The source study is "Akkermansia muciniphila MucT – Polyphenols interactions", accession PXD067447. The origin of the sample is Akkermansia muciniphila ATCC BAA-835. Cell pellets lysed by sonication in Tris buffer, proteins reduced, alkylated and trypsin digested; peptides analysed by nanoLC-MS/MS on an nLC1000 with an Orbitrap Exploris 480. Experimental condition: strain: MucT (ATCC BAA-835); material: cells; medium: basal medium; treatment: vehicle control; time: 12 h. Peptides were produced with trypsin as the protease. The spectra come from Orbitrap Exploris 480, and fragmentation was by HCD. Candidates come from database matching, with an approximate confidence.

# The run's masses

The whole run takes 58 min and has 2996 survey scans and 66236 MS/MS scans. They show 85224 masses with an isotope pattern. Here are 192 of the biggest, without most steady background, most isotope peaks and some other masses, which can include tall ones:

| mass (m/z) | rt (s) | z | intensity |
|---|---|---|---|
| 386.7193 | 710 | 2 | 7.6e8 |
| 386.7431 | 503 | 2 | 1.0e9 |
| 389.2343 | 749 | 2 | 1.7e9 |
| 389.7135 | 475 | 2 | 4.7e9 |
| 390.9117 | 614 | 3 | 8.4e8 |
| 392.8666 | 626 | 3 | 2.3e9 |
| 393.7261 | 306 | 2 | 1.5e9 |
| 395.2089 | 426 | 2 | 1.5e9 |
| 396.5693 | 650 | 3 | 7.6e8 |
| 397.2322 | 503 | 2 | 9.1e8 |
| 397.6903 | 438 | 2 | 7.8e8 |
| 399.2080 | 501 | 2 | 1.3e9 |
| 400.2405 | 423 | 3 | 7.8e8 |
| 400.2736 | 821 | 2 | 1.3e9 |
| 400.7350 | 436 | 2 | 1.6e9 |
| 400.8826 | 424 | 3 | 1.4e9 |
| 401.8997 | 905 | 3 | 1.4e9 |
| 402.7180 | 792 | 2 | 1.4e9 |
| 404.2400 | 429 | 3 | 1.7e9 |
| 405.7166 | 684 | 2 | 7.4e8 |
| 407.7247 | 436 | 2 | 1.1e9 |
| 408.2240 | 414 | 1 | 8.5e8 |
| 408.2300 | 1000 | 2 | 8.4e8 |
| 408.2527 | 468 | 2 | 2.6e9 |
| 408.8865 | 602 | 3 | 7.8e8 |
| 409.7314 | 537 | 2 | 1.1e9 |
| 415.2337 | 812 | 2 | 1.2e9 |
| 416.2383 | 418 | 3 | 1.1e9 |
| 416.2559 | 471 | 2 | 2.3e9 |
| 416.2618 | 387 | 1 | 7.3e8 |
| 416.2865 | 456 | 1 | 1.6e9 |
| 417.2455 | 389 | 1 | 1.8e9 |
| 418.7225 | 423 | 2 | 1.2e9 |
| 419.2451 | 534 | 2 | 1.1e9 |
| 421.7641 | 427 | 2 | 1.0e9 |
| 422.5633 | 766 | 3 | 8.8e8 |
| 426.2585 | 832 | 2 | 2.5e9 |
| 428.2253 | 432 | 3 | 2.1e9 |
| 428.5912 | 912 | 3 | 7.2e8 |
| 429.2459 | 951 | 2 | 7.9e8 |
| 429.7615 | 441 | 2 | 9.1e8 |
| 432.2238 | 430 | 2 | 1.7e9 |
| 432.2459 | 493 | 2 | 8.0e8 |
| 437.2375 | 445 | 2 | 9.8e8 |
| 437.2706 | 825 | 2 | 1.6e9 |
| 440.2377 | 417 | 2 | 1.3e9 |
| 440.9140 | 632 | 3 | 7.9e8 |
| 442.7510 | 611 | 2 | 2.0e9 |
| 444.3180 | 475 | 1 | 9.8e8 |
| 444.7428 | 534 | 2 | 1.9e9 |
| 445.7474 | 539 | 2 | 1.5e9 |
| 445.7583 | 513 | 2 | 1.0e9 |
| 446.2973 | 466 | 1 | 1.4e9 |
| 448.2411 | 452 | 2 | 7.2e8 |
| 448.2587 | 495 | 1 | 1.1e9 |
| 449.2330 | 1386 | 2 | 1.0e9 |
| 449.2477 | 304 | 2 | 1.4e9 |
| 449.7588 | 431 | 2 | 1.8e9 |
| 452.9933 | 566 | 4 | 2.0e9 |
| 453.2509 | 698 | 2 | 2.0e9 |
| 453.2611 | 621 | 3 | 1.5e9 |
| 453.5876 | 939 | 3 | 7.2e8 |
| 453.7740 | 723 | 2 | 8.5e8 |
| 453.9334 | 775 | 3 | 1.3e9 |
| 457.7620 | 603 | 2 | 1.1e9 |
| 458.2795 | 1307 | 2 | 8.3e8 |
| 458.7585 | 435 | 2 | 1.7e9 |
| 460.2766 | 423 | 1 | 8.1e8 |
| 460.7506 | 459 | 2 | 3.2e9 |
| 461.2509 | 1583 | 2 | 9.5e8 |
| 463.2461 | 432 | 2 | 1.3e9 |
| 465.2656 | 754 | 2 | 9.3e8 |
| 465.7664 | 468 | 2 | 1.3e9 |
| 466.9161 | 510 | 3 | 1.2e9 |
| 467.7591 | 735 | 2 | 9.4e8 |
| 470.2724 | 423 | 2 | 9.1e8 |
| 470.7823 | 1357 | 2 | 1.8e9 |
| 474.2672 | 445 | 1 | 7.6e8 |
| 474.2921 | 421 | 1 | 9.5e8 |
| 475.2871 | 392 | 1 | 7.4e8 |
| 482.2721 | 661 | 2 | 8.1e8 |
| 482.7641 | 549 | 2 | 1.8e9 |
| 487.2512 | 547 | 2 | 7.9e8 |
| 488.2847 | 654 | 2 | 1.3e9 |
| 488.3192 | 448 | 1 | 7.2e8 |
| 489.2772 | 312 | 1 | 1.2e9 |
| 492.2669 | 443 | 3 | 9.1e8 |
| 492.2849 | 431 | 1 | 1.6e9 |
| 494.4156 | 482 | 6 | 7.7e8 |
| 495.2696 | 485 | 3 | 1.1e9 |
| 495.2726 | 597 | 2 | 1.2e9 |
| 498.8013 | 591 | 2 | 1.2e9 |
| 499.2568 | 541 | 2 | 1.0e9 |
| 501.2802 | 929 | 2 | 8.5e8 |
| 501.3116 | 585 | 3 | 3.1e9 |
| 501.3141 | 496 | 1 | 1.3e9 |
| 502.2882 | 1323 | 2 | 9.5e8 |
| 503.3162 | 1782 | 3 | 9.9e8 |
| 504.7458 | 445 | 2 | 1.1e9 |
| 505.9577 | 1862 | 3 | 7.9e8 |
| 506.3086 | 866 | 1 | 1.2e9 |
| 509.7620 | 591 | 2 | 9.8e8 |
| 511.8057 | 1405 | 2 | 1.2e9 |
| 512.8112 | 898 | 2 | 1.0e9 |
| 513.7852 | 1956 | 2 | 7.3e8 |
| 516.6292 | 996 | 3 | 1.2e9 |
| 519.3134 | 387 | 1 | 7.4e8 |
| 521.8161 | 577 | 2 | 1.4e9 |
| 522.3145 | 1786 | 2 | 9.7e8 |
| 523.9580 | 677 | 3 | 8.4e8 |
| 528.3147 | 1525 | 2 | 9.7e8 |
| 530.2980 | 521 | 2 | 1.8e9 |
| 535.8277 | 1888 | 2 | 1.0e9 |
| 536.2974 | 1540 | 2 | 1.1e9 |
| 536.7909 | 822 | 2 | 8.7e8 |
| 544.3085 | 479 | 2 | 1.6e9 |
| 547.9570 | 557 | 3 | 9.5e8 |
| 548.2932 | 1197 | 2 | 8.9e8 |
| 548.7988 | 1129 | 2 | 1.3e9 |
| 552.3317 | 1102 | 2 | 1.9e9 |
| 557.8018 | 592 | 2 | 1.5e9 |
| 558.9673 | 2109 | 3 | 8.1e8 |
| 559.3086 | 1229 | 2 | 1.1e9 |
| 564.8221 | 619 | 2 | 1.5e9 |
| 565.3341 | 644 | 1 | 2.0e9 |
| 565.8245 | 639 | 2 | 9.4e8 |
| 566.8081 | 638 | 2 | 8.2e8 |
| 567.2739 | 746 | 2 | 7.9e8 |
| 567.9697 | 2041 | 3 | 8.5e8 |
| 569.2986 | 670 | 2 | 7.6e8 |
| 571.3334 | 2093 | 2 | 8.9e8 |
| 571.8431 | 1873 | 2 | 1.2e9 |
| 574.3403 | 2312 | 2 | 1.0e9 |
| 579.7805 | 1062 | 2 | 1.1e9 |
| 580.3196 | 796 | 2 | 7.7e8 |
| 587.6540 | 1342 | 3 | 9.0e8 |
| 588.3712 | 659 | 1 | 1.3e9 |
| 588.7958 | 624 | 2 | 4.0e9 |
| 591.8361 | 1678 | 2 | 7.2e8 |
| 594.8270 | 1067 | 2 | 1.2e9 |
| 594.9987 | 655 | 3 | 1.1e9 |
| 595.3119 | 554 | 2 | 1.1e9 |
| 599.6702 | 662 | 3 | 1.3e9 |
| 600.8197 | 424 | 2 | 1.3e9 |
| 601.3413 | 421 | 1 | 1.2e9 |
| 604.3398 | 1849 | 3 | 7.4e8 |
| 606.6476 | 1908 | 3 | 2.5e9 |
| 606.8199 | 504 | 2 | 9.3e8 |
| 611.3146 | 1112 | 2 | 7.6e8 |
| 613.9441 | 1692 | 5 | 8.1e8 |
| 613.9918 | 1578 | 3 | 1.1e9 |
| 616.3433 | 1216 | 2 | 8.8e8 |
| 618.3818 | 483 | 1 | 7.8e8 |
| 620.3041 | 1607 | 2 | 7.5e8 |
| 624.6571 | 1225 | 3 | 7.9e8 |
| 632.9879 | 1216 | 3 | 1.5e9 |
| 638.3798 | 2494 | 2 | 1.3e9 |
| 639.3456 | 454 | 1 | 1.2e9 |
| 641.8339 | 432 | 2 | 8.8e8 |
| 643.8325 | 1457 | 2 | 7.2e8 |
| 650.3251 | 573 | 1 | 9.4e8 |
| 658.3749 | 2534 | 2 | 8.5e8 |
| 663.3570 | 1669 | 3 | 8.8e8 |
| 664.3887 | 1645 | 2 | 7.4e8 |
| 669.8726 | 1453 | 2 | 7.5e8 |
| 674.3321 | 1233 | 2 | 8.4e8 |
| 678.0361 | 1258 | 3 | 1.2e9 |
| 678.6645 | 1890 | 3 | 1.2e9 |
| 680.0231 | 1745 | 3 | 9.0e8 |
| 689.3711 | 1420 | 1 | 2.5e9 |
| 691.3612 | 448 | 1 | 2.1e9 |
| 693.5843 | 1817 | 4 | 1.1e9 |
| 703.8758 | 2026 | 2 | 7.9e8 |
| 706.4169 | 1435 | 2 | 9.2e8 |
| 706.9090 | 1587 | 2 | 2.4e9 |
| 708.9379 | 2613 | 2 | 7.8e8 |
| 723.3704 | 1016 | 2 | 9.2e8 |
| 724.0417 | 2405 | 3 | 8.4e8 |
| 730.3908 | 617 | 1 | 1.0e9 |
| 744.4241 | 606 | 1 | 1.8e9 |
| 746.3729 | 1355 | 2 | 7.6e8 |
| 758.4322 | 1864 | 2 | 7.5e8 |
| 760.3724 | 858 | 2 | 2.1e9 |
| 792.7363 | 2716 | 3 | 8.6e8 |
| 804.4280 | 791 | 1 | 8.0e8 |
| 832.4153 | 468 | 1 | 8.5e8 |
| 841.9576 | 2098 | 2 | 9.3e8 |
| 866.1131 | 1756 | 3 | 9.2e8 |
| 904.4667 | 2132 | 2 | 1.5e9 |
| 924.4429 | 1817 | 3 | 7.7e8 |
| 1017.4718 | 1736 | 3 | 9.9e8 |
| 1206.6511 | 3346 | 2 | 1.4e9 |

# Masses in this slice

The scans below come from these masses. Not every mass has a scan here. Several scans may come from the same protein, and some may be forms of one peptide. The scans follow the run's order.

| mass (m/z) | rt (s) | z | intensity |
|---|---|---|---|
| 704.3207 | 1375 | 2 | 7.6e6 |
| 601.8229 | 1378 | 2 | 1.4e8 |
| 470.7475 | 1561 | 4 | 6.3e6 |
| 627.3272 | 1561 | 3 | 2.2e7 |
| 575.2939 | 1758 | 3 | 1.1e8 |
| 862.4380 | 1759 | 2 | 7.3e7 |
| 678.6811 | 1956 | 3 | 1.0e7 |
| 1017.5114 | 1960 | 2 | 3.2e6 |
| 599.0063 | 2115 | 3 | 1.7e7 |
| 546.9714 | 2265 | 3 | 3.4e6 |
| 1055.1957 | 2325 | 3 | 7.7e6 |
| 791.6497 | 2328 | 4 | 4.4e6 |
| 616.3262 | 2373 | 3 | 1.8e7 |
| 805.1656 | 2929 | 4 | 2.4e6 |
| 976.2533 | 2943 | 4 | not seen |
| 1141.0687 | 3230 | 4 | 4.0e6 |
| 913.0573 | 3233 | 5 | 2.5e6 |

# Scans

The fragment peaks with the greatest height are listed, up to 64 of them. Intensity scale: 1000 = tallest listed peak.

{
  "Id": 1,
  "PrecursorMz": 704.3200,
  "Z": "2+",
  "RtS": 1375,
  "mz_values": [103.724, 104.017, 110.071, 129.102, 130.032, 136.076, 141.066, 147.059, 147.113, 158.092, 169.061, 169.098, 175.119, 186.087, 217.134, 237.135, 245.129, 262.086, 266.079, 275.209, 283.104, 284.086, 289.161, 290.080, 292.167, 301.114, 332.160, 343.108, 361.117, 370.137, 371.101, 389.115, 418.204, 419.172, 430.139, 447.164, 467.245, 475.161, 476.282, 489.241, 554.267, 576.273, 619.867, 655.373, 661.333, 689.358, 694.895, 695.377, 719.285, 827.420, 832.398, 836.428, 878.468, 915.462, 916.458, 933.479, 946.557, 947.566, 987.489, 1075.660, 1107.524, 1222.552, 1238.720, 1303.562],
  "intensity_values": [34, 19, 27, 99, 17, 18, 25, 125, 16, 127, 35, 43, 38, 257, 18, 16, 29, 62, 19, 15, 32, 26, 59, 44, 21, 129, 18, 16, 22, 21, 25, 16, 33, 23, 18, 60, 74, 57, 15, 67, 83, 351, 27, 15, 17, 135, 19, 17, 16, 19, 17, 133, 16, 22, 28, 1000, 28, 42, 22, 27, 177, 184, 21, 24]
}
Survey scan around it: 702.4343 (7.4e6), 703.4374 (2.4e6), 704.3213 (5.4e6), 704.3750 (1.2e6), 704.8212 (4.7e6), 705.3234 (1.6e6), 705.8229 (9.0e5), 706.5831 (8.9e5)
Candidates: {"NADC[Propionamide]PFISAEGGR": "90%"}
Peaks accounted for: {"175.12": "y1 +R", "289.16": "y3 +GG", "418.20": "y4 +E", "489.24": "y5 +A", "576.27": "y6 +S", "689.36": "y7 +I", "836.43": "y8 +F", "933.48": "y9 +P", "467.25": "y9^2+", "1107.52": "y10 +C[Propionamide]", "554.27": "y10^2+", "1222.55": "y11 +D", "186.09": "b2 +NA", "301.11": "b3 +D", "475.16": "b4 +C[Propionamide]", "719.29": "b6 +PF", "915.46": "y9-H2O", "916.46": "y9-NH3", "169.06": "b2-NH3", "283.10": "b3-H2O", "284.09": "b3-NH3", "158.09": "a2", "447.16": "a4", "217.13": "int. PF-CO", "245.13": "int. PF", "262.09": "int. DC[Propionamide]-CO", "290.08": "int. DC[Propionamide]", "361.12": "int. ADC[Propionamide]", "419.17": "int. C[Propionamide]PF"}

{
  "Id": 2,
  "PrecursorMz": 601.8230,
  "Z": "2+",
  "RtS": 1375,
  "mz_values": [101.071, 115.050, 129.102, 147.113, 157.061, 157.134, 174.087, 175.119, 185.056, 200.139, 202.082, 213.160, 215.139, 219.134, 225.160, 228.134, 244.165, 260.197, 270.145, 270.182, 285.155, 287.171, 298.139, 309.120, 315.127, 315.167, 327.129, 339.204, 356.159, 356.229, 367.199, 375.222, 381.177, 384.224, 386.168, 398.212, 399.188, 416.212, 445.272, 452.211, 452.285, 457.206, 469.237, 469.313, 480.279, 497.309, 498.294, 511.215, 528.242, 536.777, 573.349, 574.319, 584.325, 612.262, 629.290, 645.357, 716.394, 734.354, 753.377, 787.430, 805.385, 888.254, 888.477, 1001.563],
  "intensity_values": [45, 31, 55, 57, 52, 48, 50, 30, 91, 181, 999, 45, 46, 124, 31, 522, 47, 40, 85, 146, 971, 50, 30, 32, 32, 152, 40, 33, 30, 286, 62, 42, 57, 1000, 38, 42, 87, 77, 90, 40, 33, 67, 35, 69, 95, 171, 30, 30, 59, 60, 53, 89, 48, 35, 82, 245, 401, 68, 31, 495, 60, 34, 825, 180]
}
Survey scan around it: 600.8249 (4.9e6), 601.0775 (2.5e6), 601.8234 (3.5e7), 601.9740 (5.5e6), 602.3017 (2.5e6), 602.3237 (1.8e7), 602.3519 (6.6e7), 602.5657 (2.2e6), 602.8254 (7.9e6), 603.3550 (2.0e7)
Candidates: {"SNITAAAENAIK": "99%"}
Peaks accounted for: {"147.11": "y1 +K", "260.20": "y2 +I", "445.27": "y4 +NA", "574.32": "y5 +E", "645.36": "y6 +A", "716.39": "y7 +A", "787.43": "y8 +A", "888.48": "y9 +T", "1001.56": "y10 +I", "202.08": "b2 +SN", "315.17": "b3 +I", "416.21": "b4 +T", "129.10": "y1-H2O", "185.06": "b2-NH3", "298.14": "b3-NH3", "399.19": "b4-NH3", "469.24": "b5-H2O", "174.09": "a2", "287.17": "a3", "200.14": "int. NI-CO", "215.14": "int. IT", "228.13": "int. NI", "315.13": "int. AEN", "386.17": "int. AAEN"}

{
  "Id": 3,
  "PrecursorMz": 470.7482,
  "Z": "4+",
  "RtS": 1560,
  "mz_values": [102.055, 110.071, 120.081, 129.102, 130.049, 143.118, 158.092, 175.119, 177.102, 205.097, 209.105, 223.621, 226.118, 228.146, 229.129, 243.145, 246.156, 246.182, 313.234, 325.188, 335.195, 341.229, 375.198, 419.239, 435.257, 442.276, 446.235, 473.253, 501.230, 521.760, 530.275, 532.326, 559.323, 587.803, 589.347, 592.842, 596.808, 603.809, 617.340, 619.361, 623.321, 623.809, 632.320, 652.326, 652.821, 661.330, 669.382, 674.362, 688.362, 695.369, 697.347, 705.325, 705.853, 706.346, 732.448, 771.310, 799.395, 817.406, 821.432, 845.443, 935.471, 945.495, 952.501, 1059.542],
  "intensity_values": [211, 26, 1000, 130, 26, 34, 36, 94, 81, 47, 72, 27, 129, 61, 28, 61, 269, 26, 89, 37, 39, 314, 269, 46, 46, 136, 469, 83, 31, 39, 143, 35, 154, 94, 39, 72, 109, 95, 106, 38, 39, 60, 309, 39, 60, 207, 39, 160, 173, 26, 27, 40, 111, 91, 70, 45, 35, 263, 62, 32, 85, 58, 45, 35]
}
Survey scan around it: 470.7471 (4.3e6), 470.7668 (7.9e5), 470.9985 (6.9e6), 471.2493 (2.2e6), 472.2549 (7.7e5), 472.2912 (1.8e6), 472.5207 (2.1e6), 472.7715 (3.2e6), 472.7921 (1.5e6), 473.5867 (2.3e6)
Candidates: {"RAIEFGFNKEELAEAR": "99%"}
Peaks accounted for: {"175.12": "y1 +R", "246.16": "y2 +A", "375.20": "y3 +E", "446.24": "y4 +A", "223.62": "y4^2+", "559.32": "y5 +L", "688.36": "y6 +E", "817.41": "y7 +E", "945.50": "y8 +K", "473.25": "y8^2+", "1059.54": "y9 +N", "530.28": "y9^2+", "603.81": "y10^2+ +F", "632.32": "y11^2+ +G", "705.85": "y12^2+ +F", "228.15": "b2 +RA", "341.23": "b3 +I", "617.34": "b5 +EF", "674.36": "b6 +G", "821.43": "b7 +F", "935.47": "b8 +N", "596.81": "b10^2+ +KE", "661.33": "b11^2+ +E", "158.09": "y1-NH3", "229.13": "y2-NH3", "799.40": "y7-H2O", "521.76": "y9-NH3^2+", "623.81": "y11-NH3^2+", "697.35": "y12-NH3^2+", "587.80": "b10-H2O^2+", "652.33": "b11-H2O^2+", "652.82": "b11-NH3^2+", "313.23": "a3", "589.35": "a5", "177.10": "int. FG-CO", "205.10": "int. FG", "243.15": "int. NK", "501.23": "int. NKEE", "102.06": "imm. E", "120.08": "imm. F"}

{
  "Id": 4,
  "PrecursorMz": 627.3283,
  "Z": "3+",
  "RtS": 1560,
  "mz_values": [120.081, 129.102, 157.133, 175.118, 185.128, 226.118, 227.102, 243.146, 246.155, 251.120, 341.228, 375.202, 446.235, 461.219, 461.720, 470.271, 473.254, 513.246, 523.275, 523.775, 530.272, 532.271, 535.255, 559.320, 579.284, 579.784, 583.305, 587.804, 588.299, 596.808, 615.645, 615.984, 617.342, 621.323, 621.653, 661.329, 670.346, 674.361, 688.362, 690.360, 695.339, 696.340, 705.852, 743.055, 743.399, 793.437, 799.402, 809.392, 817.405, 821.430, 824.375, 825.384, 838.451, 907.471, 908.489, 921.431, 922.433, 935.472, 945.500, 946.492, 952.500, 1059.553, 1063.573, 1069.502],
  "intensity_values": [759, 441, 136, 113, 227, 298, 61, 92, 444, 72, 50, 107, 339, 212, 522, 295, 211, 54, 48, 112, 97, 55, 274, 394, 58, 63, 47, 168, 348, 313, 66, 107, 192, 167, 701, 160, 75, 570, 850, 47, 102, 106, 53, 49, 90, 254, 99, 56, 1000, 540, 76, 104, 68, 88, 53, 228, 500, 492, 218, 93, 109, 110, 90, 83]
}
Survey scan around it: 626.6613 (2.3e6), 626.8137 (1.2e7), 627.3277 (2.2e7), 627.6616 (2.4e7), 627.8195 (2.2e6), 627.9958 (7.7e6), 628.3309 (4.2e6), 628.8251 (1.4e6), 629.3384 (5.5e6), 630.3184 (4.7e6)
The same neutral mass as scan 3, at another charge and at about the same time. The peaks in common include that scan's y4, y5, y6, y7, y8, y8^2+, y9^2+ and y12^2+.
Candidates: {"RAIEFGFNKEELAEAR": "99%"}
Peaks accounted for: {"175.12": "y1 +R", "246.16": "y2 +A", "375.20": "y3 +E", "446.24": "y4 +A", "559.32": "y5 +L", "688.36": "y6 +E", "817.41": "y7 +E", "945.50": "y8 +K", "473.25": "y8^2+", "530.27": "y9^2+ +N", "705.85": "y12^2+ +FGF", "341.23": "b3 +RAI", "470.27": "b4 +E", "617.34": "b5 +F", "674.36": "b6 +G", "821.43": "b7 +F", "935.47": "b8 +N", "1063.57": "b9 +K", "596.81": "b10^2+ +E", "661.33": "b11^2+ +E", "670.35": "y6-H2O", "799.40": "y7-H2O", "523.78": "b9-NH3^2+", "587.80": "b10-H2O^2+", "588.30": "b10-NH3^2+", "809.39": "b14-NH3^2+", "793.44": "a7", "907.47": "a8", "621.32": "p-H2O^3+", "621.65": "p-NH3^3+", "243.15": "int. NK", "120.08": "imm. F"}
Looks chimeric with: ALFPEYSSNPK [z=2] - b2 185.13, y5 532.27, y6 695.34, y7 824.38, y8 921.43

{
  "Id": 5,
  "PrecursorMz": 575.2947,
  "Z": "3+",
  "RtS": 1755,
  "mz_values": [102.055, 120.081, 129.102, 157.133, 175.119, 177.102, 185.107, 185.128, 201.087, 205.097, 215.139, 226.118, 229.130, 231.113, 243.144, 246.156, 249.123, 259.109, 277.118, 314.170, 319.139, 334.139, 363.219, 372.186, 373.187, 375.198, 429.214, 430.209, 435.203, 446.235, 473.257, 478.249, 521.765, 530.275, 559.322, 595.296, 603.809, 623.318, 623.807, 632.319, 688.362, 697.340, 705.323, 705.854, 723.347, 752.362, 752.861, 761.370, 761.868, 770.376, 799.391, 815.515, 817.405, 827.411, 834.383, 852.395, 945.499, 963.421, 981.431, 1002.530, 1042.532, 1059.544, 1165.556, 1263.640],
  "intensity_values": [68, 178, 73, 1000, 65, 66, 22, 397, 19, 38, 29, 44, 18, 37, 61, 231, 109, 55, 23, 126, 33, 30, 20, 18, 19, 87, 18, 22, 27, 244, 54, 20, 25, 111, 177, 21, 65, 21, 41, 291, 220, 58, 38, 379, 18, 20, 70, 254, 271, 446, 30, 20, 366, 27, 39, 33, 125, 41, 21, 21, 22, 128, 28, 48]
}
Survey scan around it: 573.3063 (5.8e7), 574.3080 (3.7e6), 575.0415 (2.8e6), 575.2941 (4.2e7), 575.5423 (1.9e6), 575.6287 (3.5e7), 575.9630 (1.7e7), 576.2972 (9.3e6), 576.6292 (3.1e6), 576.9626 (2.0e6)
Against scan 4, the neutral mass is about 156.10 Da lighter. The peaks in common include scan 4's y4, y5, y6, y7, y8, y8^2+, y9^2+ and y12^2+. Moved by the same mass: scan 4's b3 to 185.13 (b2 here), b4 to 314.17 (b3 here).
Candidates: {"AIEFGFNKEELAEAR": "99%"}
Peaks accounted for: {"175.12": "y1 +R", "246.16": "y2 +A", "375.20": "y3 +E", "446.24": "y4 +A", "559.32": "y5 +L", "688.36": "y6 +E", "817.41": "y7 +E", "945.50": "y8 +K", "473.26": "y8^2+", "1059.54": "y9 +N", "530.28": "y9^2+", "603.81": "y10^2+ +F", "1263.64": "y11 +G", "632.32": "y11^2+", "705.85": "y12^2+ +F", "770.38": "y13^2+ +E", "185.13": "b2 +AI", "314.17": "b3 +E", "1165.56": "b10", "229.13": "y2-NH3", "799.39": "y7-H2O", "521.77": "y9-NH3^2+", "595.30": "y10-NH3^2+", "623.32": "y11-H2O^2+", "623.81": "y11-NH3^2+", "697.34": "y12-NH3^2+", "761.87": "y13-NH3^2+", "157.13": "a2", "177.10": "int. FG-CO", "201.09": "int. AE", "205.10": "int. FG", "243.14": "int. NK", "249.12": "int. EF-CO", "259.11": "int. EF-H2O", "277.12": "int. EF", "319.14": "int. GFN", "334.14": "int. EFG", "372.19": "int. NKE", "102.06": "imm. E", "120.08": "imm. F"}

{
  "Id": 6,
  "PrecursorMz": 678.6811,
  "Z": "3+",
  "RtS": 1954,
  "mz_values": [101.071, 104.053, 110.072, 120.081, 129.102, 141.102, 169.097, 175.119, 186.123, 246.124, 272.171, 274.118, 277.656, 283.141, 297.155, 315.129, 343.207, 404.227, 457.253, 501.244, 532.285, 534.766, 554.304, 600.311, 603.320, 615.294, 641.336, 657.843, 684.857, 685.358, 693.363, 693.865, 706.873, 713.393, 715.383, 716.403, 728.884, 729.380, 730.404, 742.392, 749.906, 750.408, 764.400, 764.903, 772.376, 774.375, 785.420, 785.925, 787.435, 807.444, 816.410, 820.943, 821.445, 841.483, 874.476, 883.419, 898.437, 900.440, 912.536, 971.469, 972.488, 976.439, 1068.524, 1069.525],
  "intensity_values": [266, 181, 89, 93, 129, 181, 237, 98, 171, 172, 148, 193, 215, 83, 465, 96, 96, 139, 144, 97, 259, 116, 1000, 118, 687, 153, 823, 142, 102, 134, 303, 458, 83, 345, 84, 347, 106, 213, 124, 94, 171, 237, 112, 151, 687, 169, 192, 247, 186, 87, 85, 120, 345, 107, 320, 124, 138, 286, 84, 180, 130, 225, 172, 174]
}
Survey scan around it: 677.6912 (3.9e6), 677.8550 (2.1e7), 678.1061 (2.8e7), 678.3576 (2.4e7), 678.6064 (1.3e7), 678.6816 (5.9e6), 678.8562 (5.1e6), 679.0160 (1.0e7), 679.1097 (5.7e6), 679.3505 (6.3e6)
Candidates: {"SWATAKSEDLASAIAQSAAR": "90%"}
Peaks accounted for: {"175.12": "y1 +R", "404.23": "y4 +SAA", "532.29": "y5 +Q", "603.32": "y6 +A", "716.40": "y7 +I", "787.44": "y8 +A", "874.48": "y9 +S", "274.12": "b2 +SW", "976.44": "b9", "785.93": "y16-H2O^2+", "615.29": "b12-H2O^2+", "246.12": "a2", "101.07": "imm. Q"}
Looks chimeric with: AGRTDVLKVMNEAIAAPAQMSPNAPR [z=4] - y2 272.17, y3 343.21, y4 457.25, b5 501.24, y5 554.30, b6 600.31, y6 641.34, b7 713.39, y7 772.38, y8 900.44, y9 971.47, y10 1068.52

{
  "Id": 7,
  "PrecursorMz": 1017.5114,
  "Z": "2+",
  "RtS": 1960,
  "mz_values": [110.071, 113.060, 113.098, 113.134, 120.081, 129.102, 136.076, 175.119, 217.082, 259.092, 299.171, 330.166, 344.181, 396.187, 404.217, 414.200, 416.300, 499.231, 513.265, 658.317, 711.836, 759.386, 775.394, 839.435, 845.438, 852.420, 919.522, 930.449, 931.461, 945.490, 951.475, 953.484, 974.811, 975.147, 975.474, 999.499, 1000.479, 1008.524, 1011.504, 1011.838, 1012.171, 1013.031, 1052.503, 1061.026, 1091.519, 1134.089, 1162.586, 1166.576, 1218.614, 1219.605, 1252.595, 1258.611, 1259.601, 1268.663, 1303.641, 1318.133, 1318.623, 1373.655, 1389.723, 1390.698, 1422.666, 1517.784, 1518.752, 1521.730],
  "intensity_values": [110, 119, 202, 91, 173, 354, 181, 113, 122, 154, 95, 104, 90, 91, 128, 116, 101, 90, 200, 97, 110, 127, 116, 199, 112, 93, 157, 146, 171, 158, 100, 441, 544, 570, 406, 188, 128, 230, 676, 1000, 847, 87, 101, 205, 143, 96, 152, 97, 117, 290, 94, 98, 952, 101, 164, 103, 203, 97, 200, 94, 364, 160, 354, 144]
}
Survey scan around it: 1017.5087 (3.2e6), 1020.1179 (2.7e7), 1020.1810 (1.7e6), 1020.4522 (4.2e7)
Candidates: {"AGGLDVVYPAGFQTPEDAAR": "85%"}
Peaks accounted for: {"175.12": "y1 +R", "658.32": "y6", "1091.52": "y10", "1259.60": "y12 +PA", "1422.67": "y13 +Y", "711.84": "y13^2+", "1521.73": "y14 +V", "953.48": "y18^2+", "299.17": "b4", "414.20": "b5 +D", "513.27": "b6 +V", "775.39": "b8 +VY", "396.19": "b5-H2O", "1258.61": "b13-NH3", "120.08": "imm. F", "136.08": "imm. Y"}

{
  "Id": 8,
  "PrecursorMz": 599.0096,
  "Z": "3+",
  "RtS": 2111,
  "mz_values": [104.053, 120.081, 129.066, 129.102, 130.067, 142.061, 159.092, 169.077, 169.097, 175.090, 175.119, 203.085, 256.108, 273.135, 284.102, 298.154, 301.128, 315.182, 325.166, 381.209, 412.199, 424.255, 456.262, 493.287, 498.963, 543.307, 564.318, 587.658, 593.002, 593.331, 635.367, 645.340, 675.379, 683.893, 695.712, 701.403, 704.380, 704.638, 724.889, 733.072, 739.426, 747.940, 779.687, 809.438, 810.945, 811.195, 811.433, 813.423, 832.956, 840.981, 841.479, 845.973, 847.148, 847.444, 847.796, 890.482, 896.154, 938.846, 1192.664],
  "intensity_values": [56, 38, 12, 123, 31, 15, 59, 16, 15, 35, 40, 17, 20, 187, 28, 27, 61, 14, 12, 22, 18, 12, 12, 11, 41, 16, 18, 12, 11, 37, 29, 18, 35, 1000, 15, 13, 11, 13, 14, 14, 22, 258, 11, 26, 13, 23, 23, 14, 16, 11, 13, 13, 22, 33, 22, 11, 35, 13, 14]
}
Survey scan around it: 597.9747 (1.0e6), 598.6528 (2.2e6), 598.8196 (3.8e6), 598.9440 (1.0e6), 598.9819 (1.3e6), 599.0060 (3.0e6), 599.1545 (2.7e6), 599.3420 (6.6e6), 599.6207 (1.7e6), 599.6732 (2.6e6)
Candidates: {"NWKPALAAIEQELRR": "90%"}
Peaks accounted for: {"175.12": "y1 +R", "701.40": "y5", "543.31": "y9^2+", "635.37": "y11^2+ +AL", "683.89": "y12^2+ +P", "456.26": "y12^3+", "747.94": "y13^2+ +K", "498.96": "y13^3+", "840.98": "y14^2+ +W", "301.13": "b2 +NW", "810.95": "b14^2+", "813.42": "y6-NH3", "675.38": "y12-NH3^2+", "739.43": "y13-NH3^2+", "284.10": "b2-NH3", "412.20": "b3-NH3", "273.14": "a2", "593.00": "p-H2O^3+", "593.33": "p-NH3^3+", "169.10": "int. PA", "315.18": "int. WK", "424.26": "int. PALAA", "159.09": "imm. W", "841.48": "y14^2+ 13C"}

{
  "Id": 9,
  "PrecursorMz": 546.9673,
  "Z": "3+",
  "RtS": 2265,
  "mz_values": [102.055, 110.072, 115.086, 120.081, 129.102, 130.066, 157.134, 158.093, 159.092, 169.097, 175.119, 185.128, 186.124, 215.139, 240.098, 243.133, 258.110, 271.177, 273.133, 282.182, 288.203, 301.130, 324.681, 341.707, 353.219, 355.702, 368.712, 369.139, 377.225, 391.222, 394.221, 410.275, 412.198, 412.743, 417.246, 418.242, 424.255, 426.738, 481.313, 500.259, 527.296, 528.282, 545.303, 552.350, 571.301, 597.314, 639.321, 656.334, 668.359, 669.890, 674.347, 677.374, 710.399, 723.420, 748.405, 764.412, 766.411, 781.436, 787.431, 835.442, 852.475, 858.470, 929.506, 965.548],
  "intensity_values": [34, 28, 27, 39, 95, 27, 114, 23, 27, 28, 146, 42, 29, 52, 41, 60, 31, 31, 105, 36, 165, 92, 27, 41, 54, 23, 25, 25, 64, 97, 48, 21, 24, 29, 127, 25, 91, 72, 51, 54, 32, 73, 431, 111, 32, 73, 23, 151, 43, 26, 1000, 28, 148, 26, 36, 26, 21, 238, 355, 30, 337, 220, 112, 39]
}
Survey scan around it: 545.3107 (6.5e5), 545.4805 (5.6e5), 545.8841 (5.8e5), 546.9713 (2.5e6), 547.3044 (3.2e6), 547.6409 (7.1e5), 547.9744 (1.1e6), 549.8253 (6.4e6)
Compared with scan 8, the neutral mass is about 156.13 Da lighter. Recurring here: scan 8's b2 and y1. Shifted by that mass, divided by the ion's charge: that scan's y13^2+ to 669.89 (y12^2+ here).
Candidates: {"NWKPALAAIEQELR": "90%"}
Peaks accounted for: {"175.12": "y1 +R", "288.20": "y2 +L", "417.25": "y3 +E", "545.30": "y4 +Q", "674.35": "y5 +E", "787.43": "y6 +I", "394.22": "y6^2+", "858.47": "y7 +A", "929.51": "y8 +A", "669.89": "y12^2+", "301.13": "b2 +NW", "597.31": "b5 +KPA", "710.40": "b6 +L", "355.70": "b6^2+", "781.44": "b7 +A", "391.22": "b7^2+", "852.48": "b8 +A", "426.74": "b8^2+", "965.55": "b9 +I", "158.09": "y1-NH3", "271.18": "y2-NH3", "527.30": "y4-H2O", "528.28": "y4-NH3", "656.33": "y5-H2O", "412.20": "b3-NH3", "764.41": "b7-NH3", "835.44": "b8-NH3", "273.13": "a2", "157.13": "int. AL-CO", "169.10": "int. PA", "185.13": "int. AL", "215.14": "int. IE-CO", "240.10": "int. EQ-H2O", "243.13": "int. IE", "258.11": "int. EQ", "282.18": "int. PAL", "353.22": "int. PALA", "410.28": "int. KPAL", "424.26": "int. PALAA", "102.06": "imm. E", "159.09": "imm. W"}

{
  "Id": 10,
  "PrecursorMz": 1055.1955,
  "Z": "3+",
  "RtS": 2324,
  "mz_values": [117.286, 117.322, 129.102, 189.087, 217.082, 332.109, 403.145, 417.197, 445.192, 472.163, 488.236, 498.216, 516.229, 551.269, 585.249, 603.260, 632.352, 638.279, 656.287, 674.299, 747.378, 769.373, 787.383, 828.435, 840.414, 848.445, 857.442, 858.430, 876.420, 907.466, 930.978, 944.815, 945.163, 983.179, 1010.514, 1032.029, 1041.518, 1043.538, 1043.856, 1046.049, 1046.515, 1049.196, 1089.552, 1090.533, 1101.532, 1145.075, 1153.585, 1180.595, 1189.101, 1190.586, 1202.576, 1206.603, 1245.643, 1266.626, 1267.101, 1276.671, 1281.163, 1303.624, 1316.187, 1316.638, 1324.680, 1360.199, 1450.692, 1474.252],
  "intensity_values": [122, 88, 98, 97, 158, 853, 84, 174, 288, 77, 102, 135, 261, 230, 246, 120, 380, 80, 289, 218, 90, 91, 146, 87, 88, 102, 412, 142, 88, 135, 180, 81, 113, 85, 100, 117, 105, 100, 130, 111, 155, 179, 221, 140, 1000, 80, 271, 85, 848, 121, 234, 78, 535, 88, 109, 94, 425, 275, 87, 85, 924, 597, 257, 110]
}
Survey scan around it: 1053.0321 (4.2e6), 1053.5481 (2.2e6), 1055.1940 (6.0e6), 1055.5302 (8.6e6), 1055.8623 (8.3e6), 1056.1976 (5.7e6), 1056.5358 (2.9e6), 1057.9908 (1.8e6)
Candidates: {"SEDLASAIAQSAARDKVFTTPQEDWAISR": "99%"}
Peaks accounted for: {"632.35": "y5", "747.38": "y6 +D", "876.42": "y7 +E", "1101.53": "y9 +PQ", "551.27": "y9^2+", "1202.58": "y10 +T", "1303.62": "y11 +T", "1450.69": "y12 +F", "1010.51": "y17^2+", "1089.55": "y19^2+ +SA", "1153.59": "y20^2+ +Q", "1189.10": "y21^2+ +A", "1245.64": "y22^2+ +I", "1281.16": "y23^2+ +A", "1324.68": "y24^2+ +S", "1360.20": "y25^2+ +A", "1474.25": "y27^2+ +DL", "217.08": "b2 +SE", "332.11": "b3 +D", "445.19": "b4 +L", "516.23": "b5 +A", "603.26": "b6 +S", "674.30": "b7 +A", "787.38": "b8 +I", "858.43": "b9 +A", "857.44": "b17^2+", "930.98": "b18^2+ +F", "1032.03": "b20^2+ +TT", "1266.63": "b24^2+", "1145.08": "y20-NH3^2+", "1180.60": "y21-NH3^2+", "498.22": "b5-H2O", "585.25": "b6-H2O", "656.29": "b7-H2O", "769.37": "b8-H2O", "840.41": "b9-H2O", "848.45": "b17-H2O^2+", "189.09": "a2", "417.20": "a4", "488.24": "a5", "1049.20": "p-H2O^3+"}

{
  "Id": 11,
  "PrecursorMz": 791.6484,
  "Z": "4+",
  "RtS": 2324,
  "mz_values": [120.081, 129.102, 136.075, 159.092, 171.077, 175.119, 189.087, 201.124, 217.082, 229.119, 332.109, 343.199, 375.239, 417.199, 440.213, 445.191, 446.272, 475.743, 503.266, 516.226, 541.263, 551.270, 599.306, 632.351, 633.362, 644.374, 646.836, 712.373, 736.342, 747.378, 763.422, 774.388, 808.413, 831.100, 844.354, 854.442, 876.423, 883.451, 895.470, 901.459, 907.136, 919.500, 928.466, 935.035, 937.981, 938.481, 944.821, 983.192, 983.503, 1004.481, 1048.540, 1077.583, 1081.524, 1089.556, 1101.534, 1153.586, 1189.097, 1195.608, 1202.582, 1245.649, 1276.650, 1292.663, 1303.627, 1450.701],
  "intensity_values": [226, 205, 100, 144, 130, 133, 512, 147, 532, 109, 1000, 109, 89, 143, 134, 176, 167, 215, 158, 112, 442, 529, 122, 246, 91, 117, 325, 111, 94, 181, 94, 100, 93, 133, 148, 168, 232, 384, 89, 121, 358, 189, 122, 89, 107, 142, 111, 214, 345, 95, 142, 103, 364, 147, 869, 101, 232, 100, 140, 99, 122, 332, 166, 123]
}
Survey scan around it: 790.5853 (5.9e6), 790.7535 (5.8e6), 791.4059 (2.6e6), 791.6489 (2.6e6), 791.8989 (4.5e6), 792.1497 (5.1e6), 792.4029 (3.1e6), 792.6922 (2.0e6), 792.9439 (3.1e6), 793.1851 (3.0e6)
Same neutral mass as scan 10, at another charge and at about the same time. Shared peaks include that scan's y9^2+, y10, y11, y12, y19^2+, y20^2+, y21^2+ and y22^2+.
Candidates: {"SEDLASAIAQSAARDKVFTTPQEDWAISR": "99%"}
Peaks accounted for: {"175.12": "y1 +R", "375.24": "y3 +IS", "446.27": "y4 +A", "632.35": "y5 +W", "747.38": "y6 +D", "876.42": "y7 +E", "1004.48": "y8 +Q", "1101.53": "y9 +P", "551.27": "y9^2+", "1202.58": "y10 +T", "1303.63": "y11 +T", "1450.70": "y12 +F", "1089.56": "y19^2+", "1153.59": "y20^2+ +Q", "1189.10": "y21^2+ +A", "1245.65": "y22^2+ +I", "854.44": "y23^3+ +A", "883.45": "y24^3+ +S", "907.14": "y25^3+ +A", "944.82": "y26^3+ +L", "217.08": "b2 +SE", "332.11": "b3 +D", "445.19": "b4 +L", "516.23": "b5 +A", "189.09": "a2", "417.20": "a4", "201.12": "int. IS", "229.12": "int. DL", "343.20": "int. DKV", "120.08": "imm. F", "159.09": "imm. W"}
Looks chimeric with: HRDKGDLGAMPFEQFADLVAR [z=3] - y6 644.37, y8 919.50, y9 1048.54, b10 1081.52, y10 1195.61, y11 1292.66

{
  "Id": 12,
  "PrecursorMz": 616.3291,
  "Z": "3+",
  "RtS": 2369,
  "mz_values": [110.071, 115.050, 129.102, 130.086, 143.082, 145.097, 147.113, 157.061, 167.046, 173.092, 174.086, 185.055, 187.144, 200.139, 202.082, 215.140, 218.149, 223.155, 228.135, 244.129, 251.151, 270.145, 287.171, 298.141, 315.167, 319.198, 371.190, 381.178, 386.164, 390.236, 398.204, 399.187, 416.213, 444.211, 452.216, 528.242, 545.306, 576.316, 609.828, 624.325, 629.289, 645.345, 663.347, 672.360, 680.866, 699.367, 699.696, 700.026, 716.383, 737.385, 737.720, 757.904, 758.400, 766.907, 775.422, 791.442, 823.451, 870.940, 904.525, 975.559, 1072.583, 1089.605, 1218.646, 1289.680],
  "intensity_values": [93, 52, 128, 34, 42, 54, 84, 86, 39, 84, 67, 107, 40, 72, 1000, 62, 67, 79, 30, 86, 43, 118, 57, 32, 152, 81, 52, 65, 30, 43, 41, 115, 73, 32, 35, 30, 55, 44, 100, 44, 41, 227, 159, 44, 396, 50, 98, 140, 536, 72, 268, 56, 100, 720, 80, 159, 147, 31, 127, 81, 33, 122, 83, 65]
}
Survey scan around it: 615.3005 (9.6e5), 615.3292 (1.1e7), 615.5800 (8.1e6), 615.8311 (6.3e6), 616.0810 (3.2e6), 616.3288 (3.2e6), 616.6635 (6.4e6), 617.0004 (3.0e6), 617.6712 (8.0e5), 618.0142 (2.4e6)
Compared with scan 2, this peptide measures about 644.33 Da heavier. The peaks in common include scan 2's b2, b3, b4 and y1. Moved by the same mass: that scan's y2 to 904.53 (y8 here), y4 to 1089.61 (y10 here), y5 to 1218.65 (y11 here), y6 to 1289.68 (y12 here).
Candidates: {"SNITAAAENAIKSWATAK": "99%"}
Peaks accounted for: {"147.11": "y1 +K", "218.15": "y2 +A", "319.20": "y3 +T", "390.24": "y4 +A", "576.32": "y5 +W", "663.35": "y6 +S", "791.44": "y7 +K", "904.53": "y8 +I", "975.56": "y9 +A", "1089.61": "y10 +N", "545.31": "y10^2+", "1218.65": "y11 +E", "609.83": "y11^2+", "1289.68": "y12 +A", "645.35": "y12^2+", "680.87": "y13^2+ +A", "716.38": "y14^2+ +A", "766.91": "y15^2+ +T", "823.45": "y16^2+ +I", "202.08": "b2 +SN", "315.17": "b3 +I", "416.21": "b4 +T", "129.10": "y1-H2O", "130.09": "y1-NH3", "200.14": "y2-H2O", "1072.58": "y10-NH3", "757.90": "y15-H2O^2+", "758.40": "y15-NH3^2+", "185.06": "b2-NH3", "298.14": "b3-NH3", "398.20": "b4-H2O", "399.19": "b4-NH3", "174.09": "a2", "287.17": "a3", "143.08": "int. AA", "145.10": "int. TA-CO", "173.09": "int. TA", "187.14": "int. IT-CO", "215.14": "int. IT", "228.14": "int. NI", "244.13": "int. TAA", "386.16": "int. AAEN"}

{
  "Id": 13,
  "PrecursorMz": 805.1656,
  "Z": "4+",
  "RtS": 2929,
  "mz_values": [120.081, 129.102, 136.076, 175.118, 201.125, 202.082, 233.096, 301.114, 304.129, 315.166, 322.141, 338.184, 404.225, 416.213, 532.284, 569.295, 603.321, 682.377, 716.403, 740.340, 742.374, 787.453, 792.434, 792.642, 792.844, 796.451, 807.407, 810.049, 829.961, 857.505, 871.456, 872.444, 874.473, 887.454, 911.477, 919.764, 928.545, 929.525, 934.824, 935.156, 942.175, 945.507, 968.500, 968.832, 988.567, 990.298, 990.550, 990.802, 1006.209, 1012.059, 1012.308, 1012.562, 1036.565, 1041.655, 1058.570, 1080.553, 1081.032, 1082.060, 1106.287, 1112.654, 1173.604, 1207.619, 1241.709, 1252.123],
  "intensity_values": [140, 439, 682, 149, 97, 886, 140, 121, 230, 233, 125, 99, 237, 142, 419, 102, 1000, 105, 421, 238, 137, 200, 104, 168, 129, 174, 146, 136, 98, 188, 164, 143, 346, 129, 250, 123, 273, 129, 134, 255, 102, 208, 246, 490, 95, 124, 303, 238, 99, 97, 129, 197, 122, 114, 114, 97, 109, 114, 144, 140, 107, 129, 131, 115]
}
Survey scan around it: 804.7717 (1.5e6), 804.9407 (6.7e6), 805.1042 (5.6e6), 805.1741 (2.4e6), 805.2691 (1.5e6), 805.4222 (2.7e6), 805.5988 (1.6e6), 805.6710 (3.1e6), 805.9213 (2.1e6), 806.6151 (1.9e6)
Against scan 6, this peptide measures about 1183.61 Da heavier. Recurring here: that scan's y1, y4, y5, y6, y7, y8 and y9.
Candidates: {"SNITAAAENAIKSWATAKSEDLASAIAQSAAR": "90%"}
Peaks accounted for: {"175.12": "y1 +R", "404.23": "y4 +SAA", "532.28": "y5 +Q", "603.32": "y6 +A", "716.40": "y7 +I", "787.45": "y8 +A", "874.47": "y9 +S", "945.51": "y10 +A", "1173.60": "y12 +DL", "887.45": "y26^3+", "934.82": "y28^3+ +AA", "968.50": "y29^3+ +T", "1006.21": "y30^3+ +I", "202.08": "b2 +SN", "315.17": "b3 +I", "416.21": "b4 +T", "872.44": "b26^3+", "935.16": "y28^3+ 13C", "968.83": "y29^3+ 13C"}

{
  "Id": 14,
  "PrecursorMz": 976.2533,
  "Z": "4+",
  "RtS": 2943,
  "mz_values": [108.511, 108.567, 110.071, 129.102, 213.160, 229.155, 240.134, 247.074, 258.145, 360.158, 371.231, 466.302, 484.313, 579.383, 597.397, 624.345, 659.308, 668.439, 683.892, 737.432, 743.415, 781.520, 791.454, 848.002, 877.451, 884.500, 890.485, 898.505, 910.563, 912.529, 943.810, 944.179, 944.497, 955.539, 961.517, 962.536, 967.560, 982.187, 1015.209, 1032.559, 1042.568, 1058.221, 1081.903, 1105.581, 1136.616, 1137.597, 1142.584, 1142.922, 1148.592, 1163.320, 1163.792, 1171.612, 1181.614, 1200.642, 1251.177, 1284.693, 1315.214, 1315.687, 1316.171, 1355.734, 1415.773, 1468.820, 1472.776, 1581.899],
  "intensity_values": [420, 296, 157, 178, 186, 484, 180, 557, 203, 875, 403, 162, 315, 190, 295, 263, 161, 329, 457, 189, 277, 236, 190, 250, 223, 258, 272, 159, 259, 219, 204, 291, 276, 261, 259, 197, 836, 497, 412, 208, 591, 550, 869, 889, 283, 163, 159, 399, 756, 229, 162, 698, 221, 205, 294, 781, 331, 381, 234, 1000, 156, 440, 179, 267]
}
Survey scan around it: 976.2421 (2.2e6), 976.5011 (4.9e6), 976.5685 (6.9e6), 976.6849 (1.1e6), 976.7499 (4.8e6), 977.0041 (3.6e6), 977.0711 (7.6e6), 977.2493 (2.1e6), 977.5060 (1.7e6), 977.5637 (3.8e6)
Candidates: {"MDIVEAAEVDSIQTQADYKNWKPALAAIEQELRR": "90%"}
Peaks accounted for: {"683.89": "y12^2+", "1136.62": "y19^2+", "1200.64": "y20^2+ +Q", "1251.18": "y21^2+ +T", "1315.21": "y22^2+ +Q", "1472.78": "y25^2+ +DSI", "982.19": "y25^3+", "1015.21": "y26^3+ +V", "1058.22": "y27^3+ +E", "1081.90": "y28^3+ +A", "1105.58": "y29^3+ +A", "1148.59": "y30^3+ +E", "1181.61": "y31^3+ +V", "247.07": "b2 +MD", "360.16": "b3 +I", "659.31": "b6 +VEA"}
Looks chimeric with: EKILLALESAFLSAYRK [z=2] - b2 258.15, b3 371.23, b4 484.31, b5 597.40, y5 624.35, b6 668.44, y6 737.43, b7 781.52, y7 884.50, b8 910.56, y8 955.54, y9 1042.57, y10 1171.61, y11 1284.69, y12 1355.73, y13 1468.82, y14 1581.90

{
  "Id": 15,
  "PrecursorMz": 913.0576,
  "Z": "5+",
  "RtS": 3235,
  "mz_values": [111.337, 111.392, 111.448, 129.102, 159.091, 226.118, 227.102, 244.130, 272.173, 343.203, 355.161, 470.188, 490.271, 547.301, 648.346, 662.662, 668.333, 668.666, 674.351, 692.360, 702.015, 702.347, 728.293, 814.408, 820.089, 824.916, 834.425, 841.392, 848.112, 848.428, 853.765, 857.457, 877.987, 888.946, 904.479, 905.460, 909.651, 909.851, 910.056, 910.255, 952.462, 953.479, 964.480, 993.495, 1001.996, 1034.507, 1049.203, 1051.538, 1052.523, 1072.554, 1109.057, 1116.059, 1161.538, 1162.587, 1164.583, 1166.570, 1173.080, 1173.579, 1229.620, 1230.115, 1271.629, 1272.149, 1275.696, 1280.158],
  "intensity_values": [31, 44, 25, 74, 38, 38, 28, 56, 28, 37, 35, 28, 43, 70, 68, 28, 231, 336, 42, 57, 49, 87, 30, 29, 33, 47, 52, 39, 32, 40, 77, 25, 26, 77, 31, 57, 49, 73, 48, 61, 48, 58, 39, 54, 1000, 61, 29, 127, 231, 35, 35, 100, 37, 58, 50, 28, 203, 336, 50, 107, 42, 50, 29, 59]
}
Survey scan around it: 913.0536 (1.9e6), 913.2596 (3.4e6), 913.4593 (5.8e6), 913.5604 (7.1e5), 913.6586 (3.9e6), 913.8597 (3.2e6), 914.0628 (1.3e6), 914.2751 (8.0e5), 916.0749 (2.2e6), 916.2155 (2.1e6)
Candidates: {"DKVFTTPQEDWAISREVVENLTPEQCQAALKEAWTGAFPR": "99%"}
Peaks accounted for: {"272.17": "y2 +PR", "547.30": "y5 +GAF", "648.35": "y6 +T", "834.43": "y7 +W", "905.46": "y8 +A", "1034.51": "y9 +E", "1162.59": "y10 +K", "1275.70": "y11 +L", "824.92": "y15^2+", "888.95": "y16^2+ +Q", "953.48": "y17^2+ +E", "1052.52": "y19^2+ +TP", "702.02": "y19^3+", "1109.06": "y20^2+ +L", "244.13": "b2 +DK", "343.20": "b3 +V", "490.27": "b4 +F", "692.36": "b6 +TT", "1161.54": "b10", "952.46": "b16^2+", "1002.00": "b17^2+ +V", "668.33": "b17^3+", "1051.54": "b18^2+ +V", "1116.06": "b19^2+ +E", "1173.08": "b20^2+ +N", "1229.62": "b21^2+ +L", "820.09": "b21^3+", "1280.16": "b22^2+ +T", "853.77": "b22^3+", "226.12": "b2-H2O", "227.10": "b2-NH3", "674.35": "b6-H2O", "993.50": "b17-NH3^2+", "1164.58": "b20-NH3^2+", "1271.63": "b22-NH3^2+", "909.65": "p-NH3^5+", "355.16": "int. PQE", "470.19": "int. PQED", "159.09": "imm. W", "668.67": "b17^3+ 13C", "702.35": "y19^3+ 13C", "909.85": "p-NH3^5+ 13C", "910.06": "p-NH3^5+ 13C2", "910.26": "p-NH3^5+ 13C3", "1173.58": "b20^2+ 13C", "1230.12": "b21^2+ 13C"}

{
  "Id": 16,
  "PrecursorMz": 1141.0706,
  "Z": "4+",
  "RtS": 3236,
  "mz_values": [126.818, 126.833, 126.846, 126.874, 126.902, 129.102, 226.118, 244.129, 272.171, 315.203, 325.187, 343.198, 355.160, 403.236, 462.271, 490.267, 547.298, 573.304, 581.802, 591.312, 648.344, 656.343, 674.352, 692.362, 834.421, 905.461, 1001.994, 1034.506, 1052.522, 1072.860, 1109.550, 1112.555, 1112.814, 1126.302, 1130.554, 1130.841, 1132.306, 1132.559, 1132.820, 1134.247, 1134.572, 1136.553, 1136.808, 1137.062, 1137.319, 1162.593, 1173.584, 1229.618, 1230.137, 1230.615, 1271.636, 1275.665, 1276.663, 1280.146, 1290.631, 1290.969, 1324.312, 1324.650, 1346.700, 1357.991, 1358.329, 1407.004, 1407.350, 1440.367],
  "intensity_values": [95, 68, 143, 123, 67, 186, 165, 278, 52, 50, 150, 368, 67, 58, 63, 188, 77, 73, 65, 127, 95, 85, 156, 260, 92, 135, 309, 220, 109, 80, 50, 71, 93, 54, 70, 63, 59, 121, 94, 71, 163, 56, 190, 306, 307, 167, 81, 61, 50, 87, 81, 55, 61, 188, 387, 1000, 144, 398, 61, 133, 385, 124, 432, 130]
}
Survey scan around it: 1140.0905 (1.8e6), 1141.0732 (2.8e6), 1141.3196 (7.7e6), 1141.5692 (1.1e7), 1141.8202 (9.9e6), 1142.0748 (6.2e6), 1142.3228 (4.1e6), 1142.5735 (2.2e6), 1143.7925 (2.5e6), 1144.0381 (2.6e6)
Same neutral mass as scan 15, at another charge and at about the same time. The peaks in common include that scan's y2, y5, y6, y7, y8, y9, y10 and y19^2+.
Candidates: {"DKVFTTPQEDWAISREVVENLTPEQCQAALKEAWTGAFPR": "99%"}
Peaks accounted for: {"272.17": "y2 +PR", "547.30": "y5 +GAF", "648.34": "y6 +T", "834.42": "y7 +W", "905.46": "y8 +A", "1034.51": "y9 +E", "1162.59": "y10 +K", "581.80": "y10^2+", "1275.67": "y11 +L", "1346.70": "y12 +A", "1052.52": "y19^2+", "1230.62": "y22^2+ +ENL", "1134.25": "y30^3+", "1290.63": "y34^3+", "1324.31": "y35^3+ +T", "1407.00": "y37^3+ +FT", "244.13": "b2 +DK", "343.20": "b3 +V", "490.27": "b4 +F", "591.31": "b5 +T", "692.36": "b6 +T", "1001.99": "b17^2+", "1229.62": "b21^2+", "1280.15": "b22^2+ +T", "1357.99": "b36^3+", "226.12": "b2-H2O", "325.19": "b3-H2O", "573.30": "b5-H2O", "674.35": "b6-H2O", "1271.64": "b22-NH3^2+", "315.20": "a3", "462.27": "a4", "1136.55": "p-H2O^4+", "1136.81": "p-NH3^4+", "355.16": "int. PQE", "1137.06": "p-NH3^4+ 13C", "1137.32": "p-NH3^4+ 13C2", "1276.66": "y11 13C", "1290.97": "y34^3+ 13C", "1324.65": "y35^3+ 13C", "1358.33": "b36^3+ 13C", "1407.35": "y37^3+ 13C"}

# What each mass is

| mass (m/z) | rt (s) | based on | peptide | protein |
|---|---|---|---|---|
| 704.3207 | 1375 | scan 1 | NADC[Propionamide]PFISAEGGR | Peptidase M16 domain protein (B2UPD6) |
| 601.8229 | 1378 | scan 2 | SNITAAAENAIK | Peptidase M16 domain protein (B2UPD6) |
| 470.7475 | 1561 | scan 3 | RAIEFGFNKEELAEAR | Peptidase M16 domain protein (B2UPD6) |
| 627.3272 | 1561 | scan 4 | RAIEFGFNKEELAEAR | Peptidase M16 domain protein (B2UPD6) |
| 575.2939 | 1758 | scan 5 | AIEFGFNKEELAEAR | Peptidase M16 domain protein (B2UPD6) |
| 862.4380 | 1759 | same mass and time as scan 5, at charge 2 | AIEFGFNKEELAEAR | Peptidase M16 domain protein (B2UPD6) |
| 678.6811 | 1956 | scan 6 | SWATAKSEDLASAIAQSAAR | Peptidase M16 domain protein (B2UPD6) |
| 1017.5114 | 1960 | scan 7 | AGGLDVVYPAGFQTPEDAAR | Methylmalonyl-CoA mutase (B2UNS9) |
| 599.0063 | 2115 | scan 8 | NWKPALAAIEQELRR | Peptidase M16 domain protein (B2UPD6) |
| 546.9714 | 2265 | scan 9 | NWKPALAAIEQELR | Peptidase M16 domain protein (B2UPD6) |
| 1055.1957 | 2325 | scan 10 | SEDLASAIAQSAARDKVFTTPQEDWAISR | Peptidase M16 domain protein (B2UPD6) |
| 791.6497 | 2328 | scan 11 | SEDLASAIAQSAARDKVFTTPQEDWAISR | Peptidase M16 domain protein (B2UPD6) |
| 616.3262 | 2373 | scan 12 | SNITAAAENAIKSWATAK | Peptidase M16 domain protein (B2UPD6) |
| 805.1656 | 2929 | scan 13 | SNITAAAENAIKSWATAKSEDLASAIAQSAAR | Peptidase M16 domain protein (B2UPD6) |
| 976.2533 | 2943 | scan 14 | MDIVEAAEVDSIQTQADYKNWKPALAAIEQELRR | Peptidase M16 domain protein (B2UPD6) |
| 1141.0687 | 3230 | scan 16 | DKVFTTPQEDWAISREVVENLTPEQCQAALKEAWTGAFPR | Peptidase M16 domain protein (B2UPD6) |
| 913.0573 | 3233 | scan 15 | DKVFTTPQEDWAISREVVENLTPEQCQAALKEAWTGAFPR | Peptidase M16 domain protein (B2UPD6) |

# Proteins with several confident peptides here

- Scans 1, 2, 3, 4, 5, 6, 8, 9, 10, 11, 12, 13, 14, 15 and 16: 12 peptides of Peptidase M16 domain protein (Amuc_0576, B2UPD6). These scans cover residues 304-437 of its 1442 residues.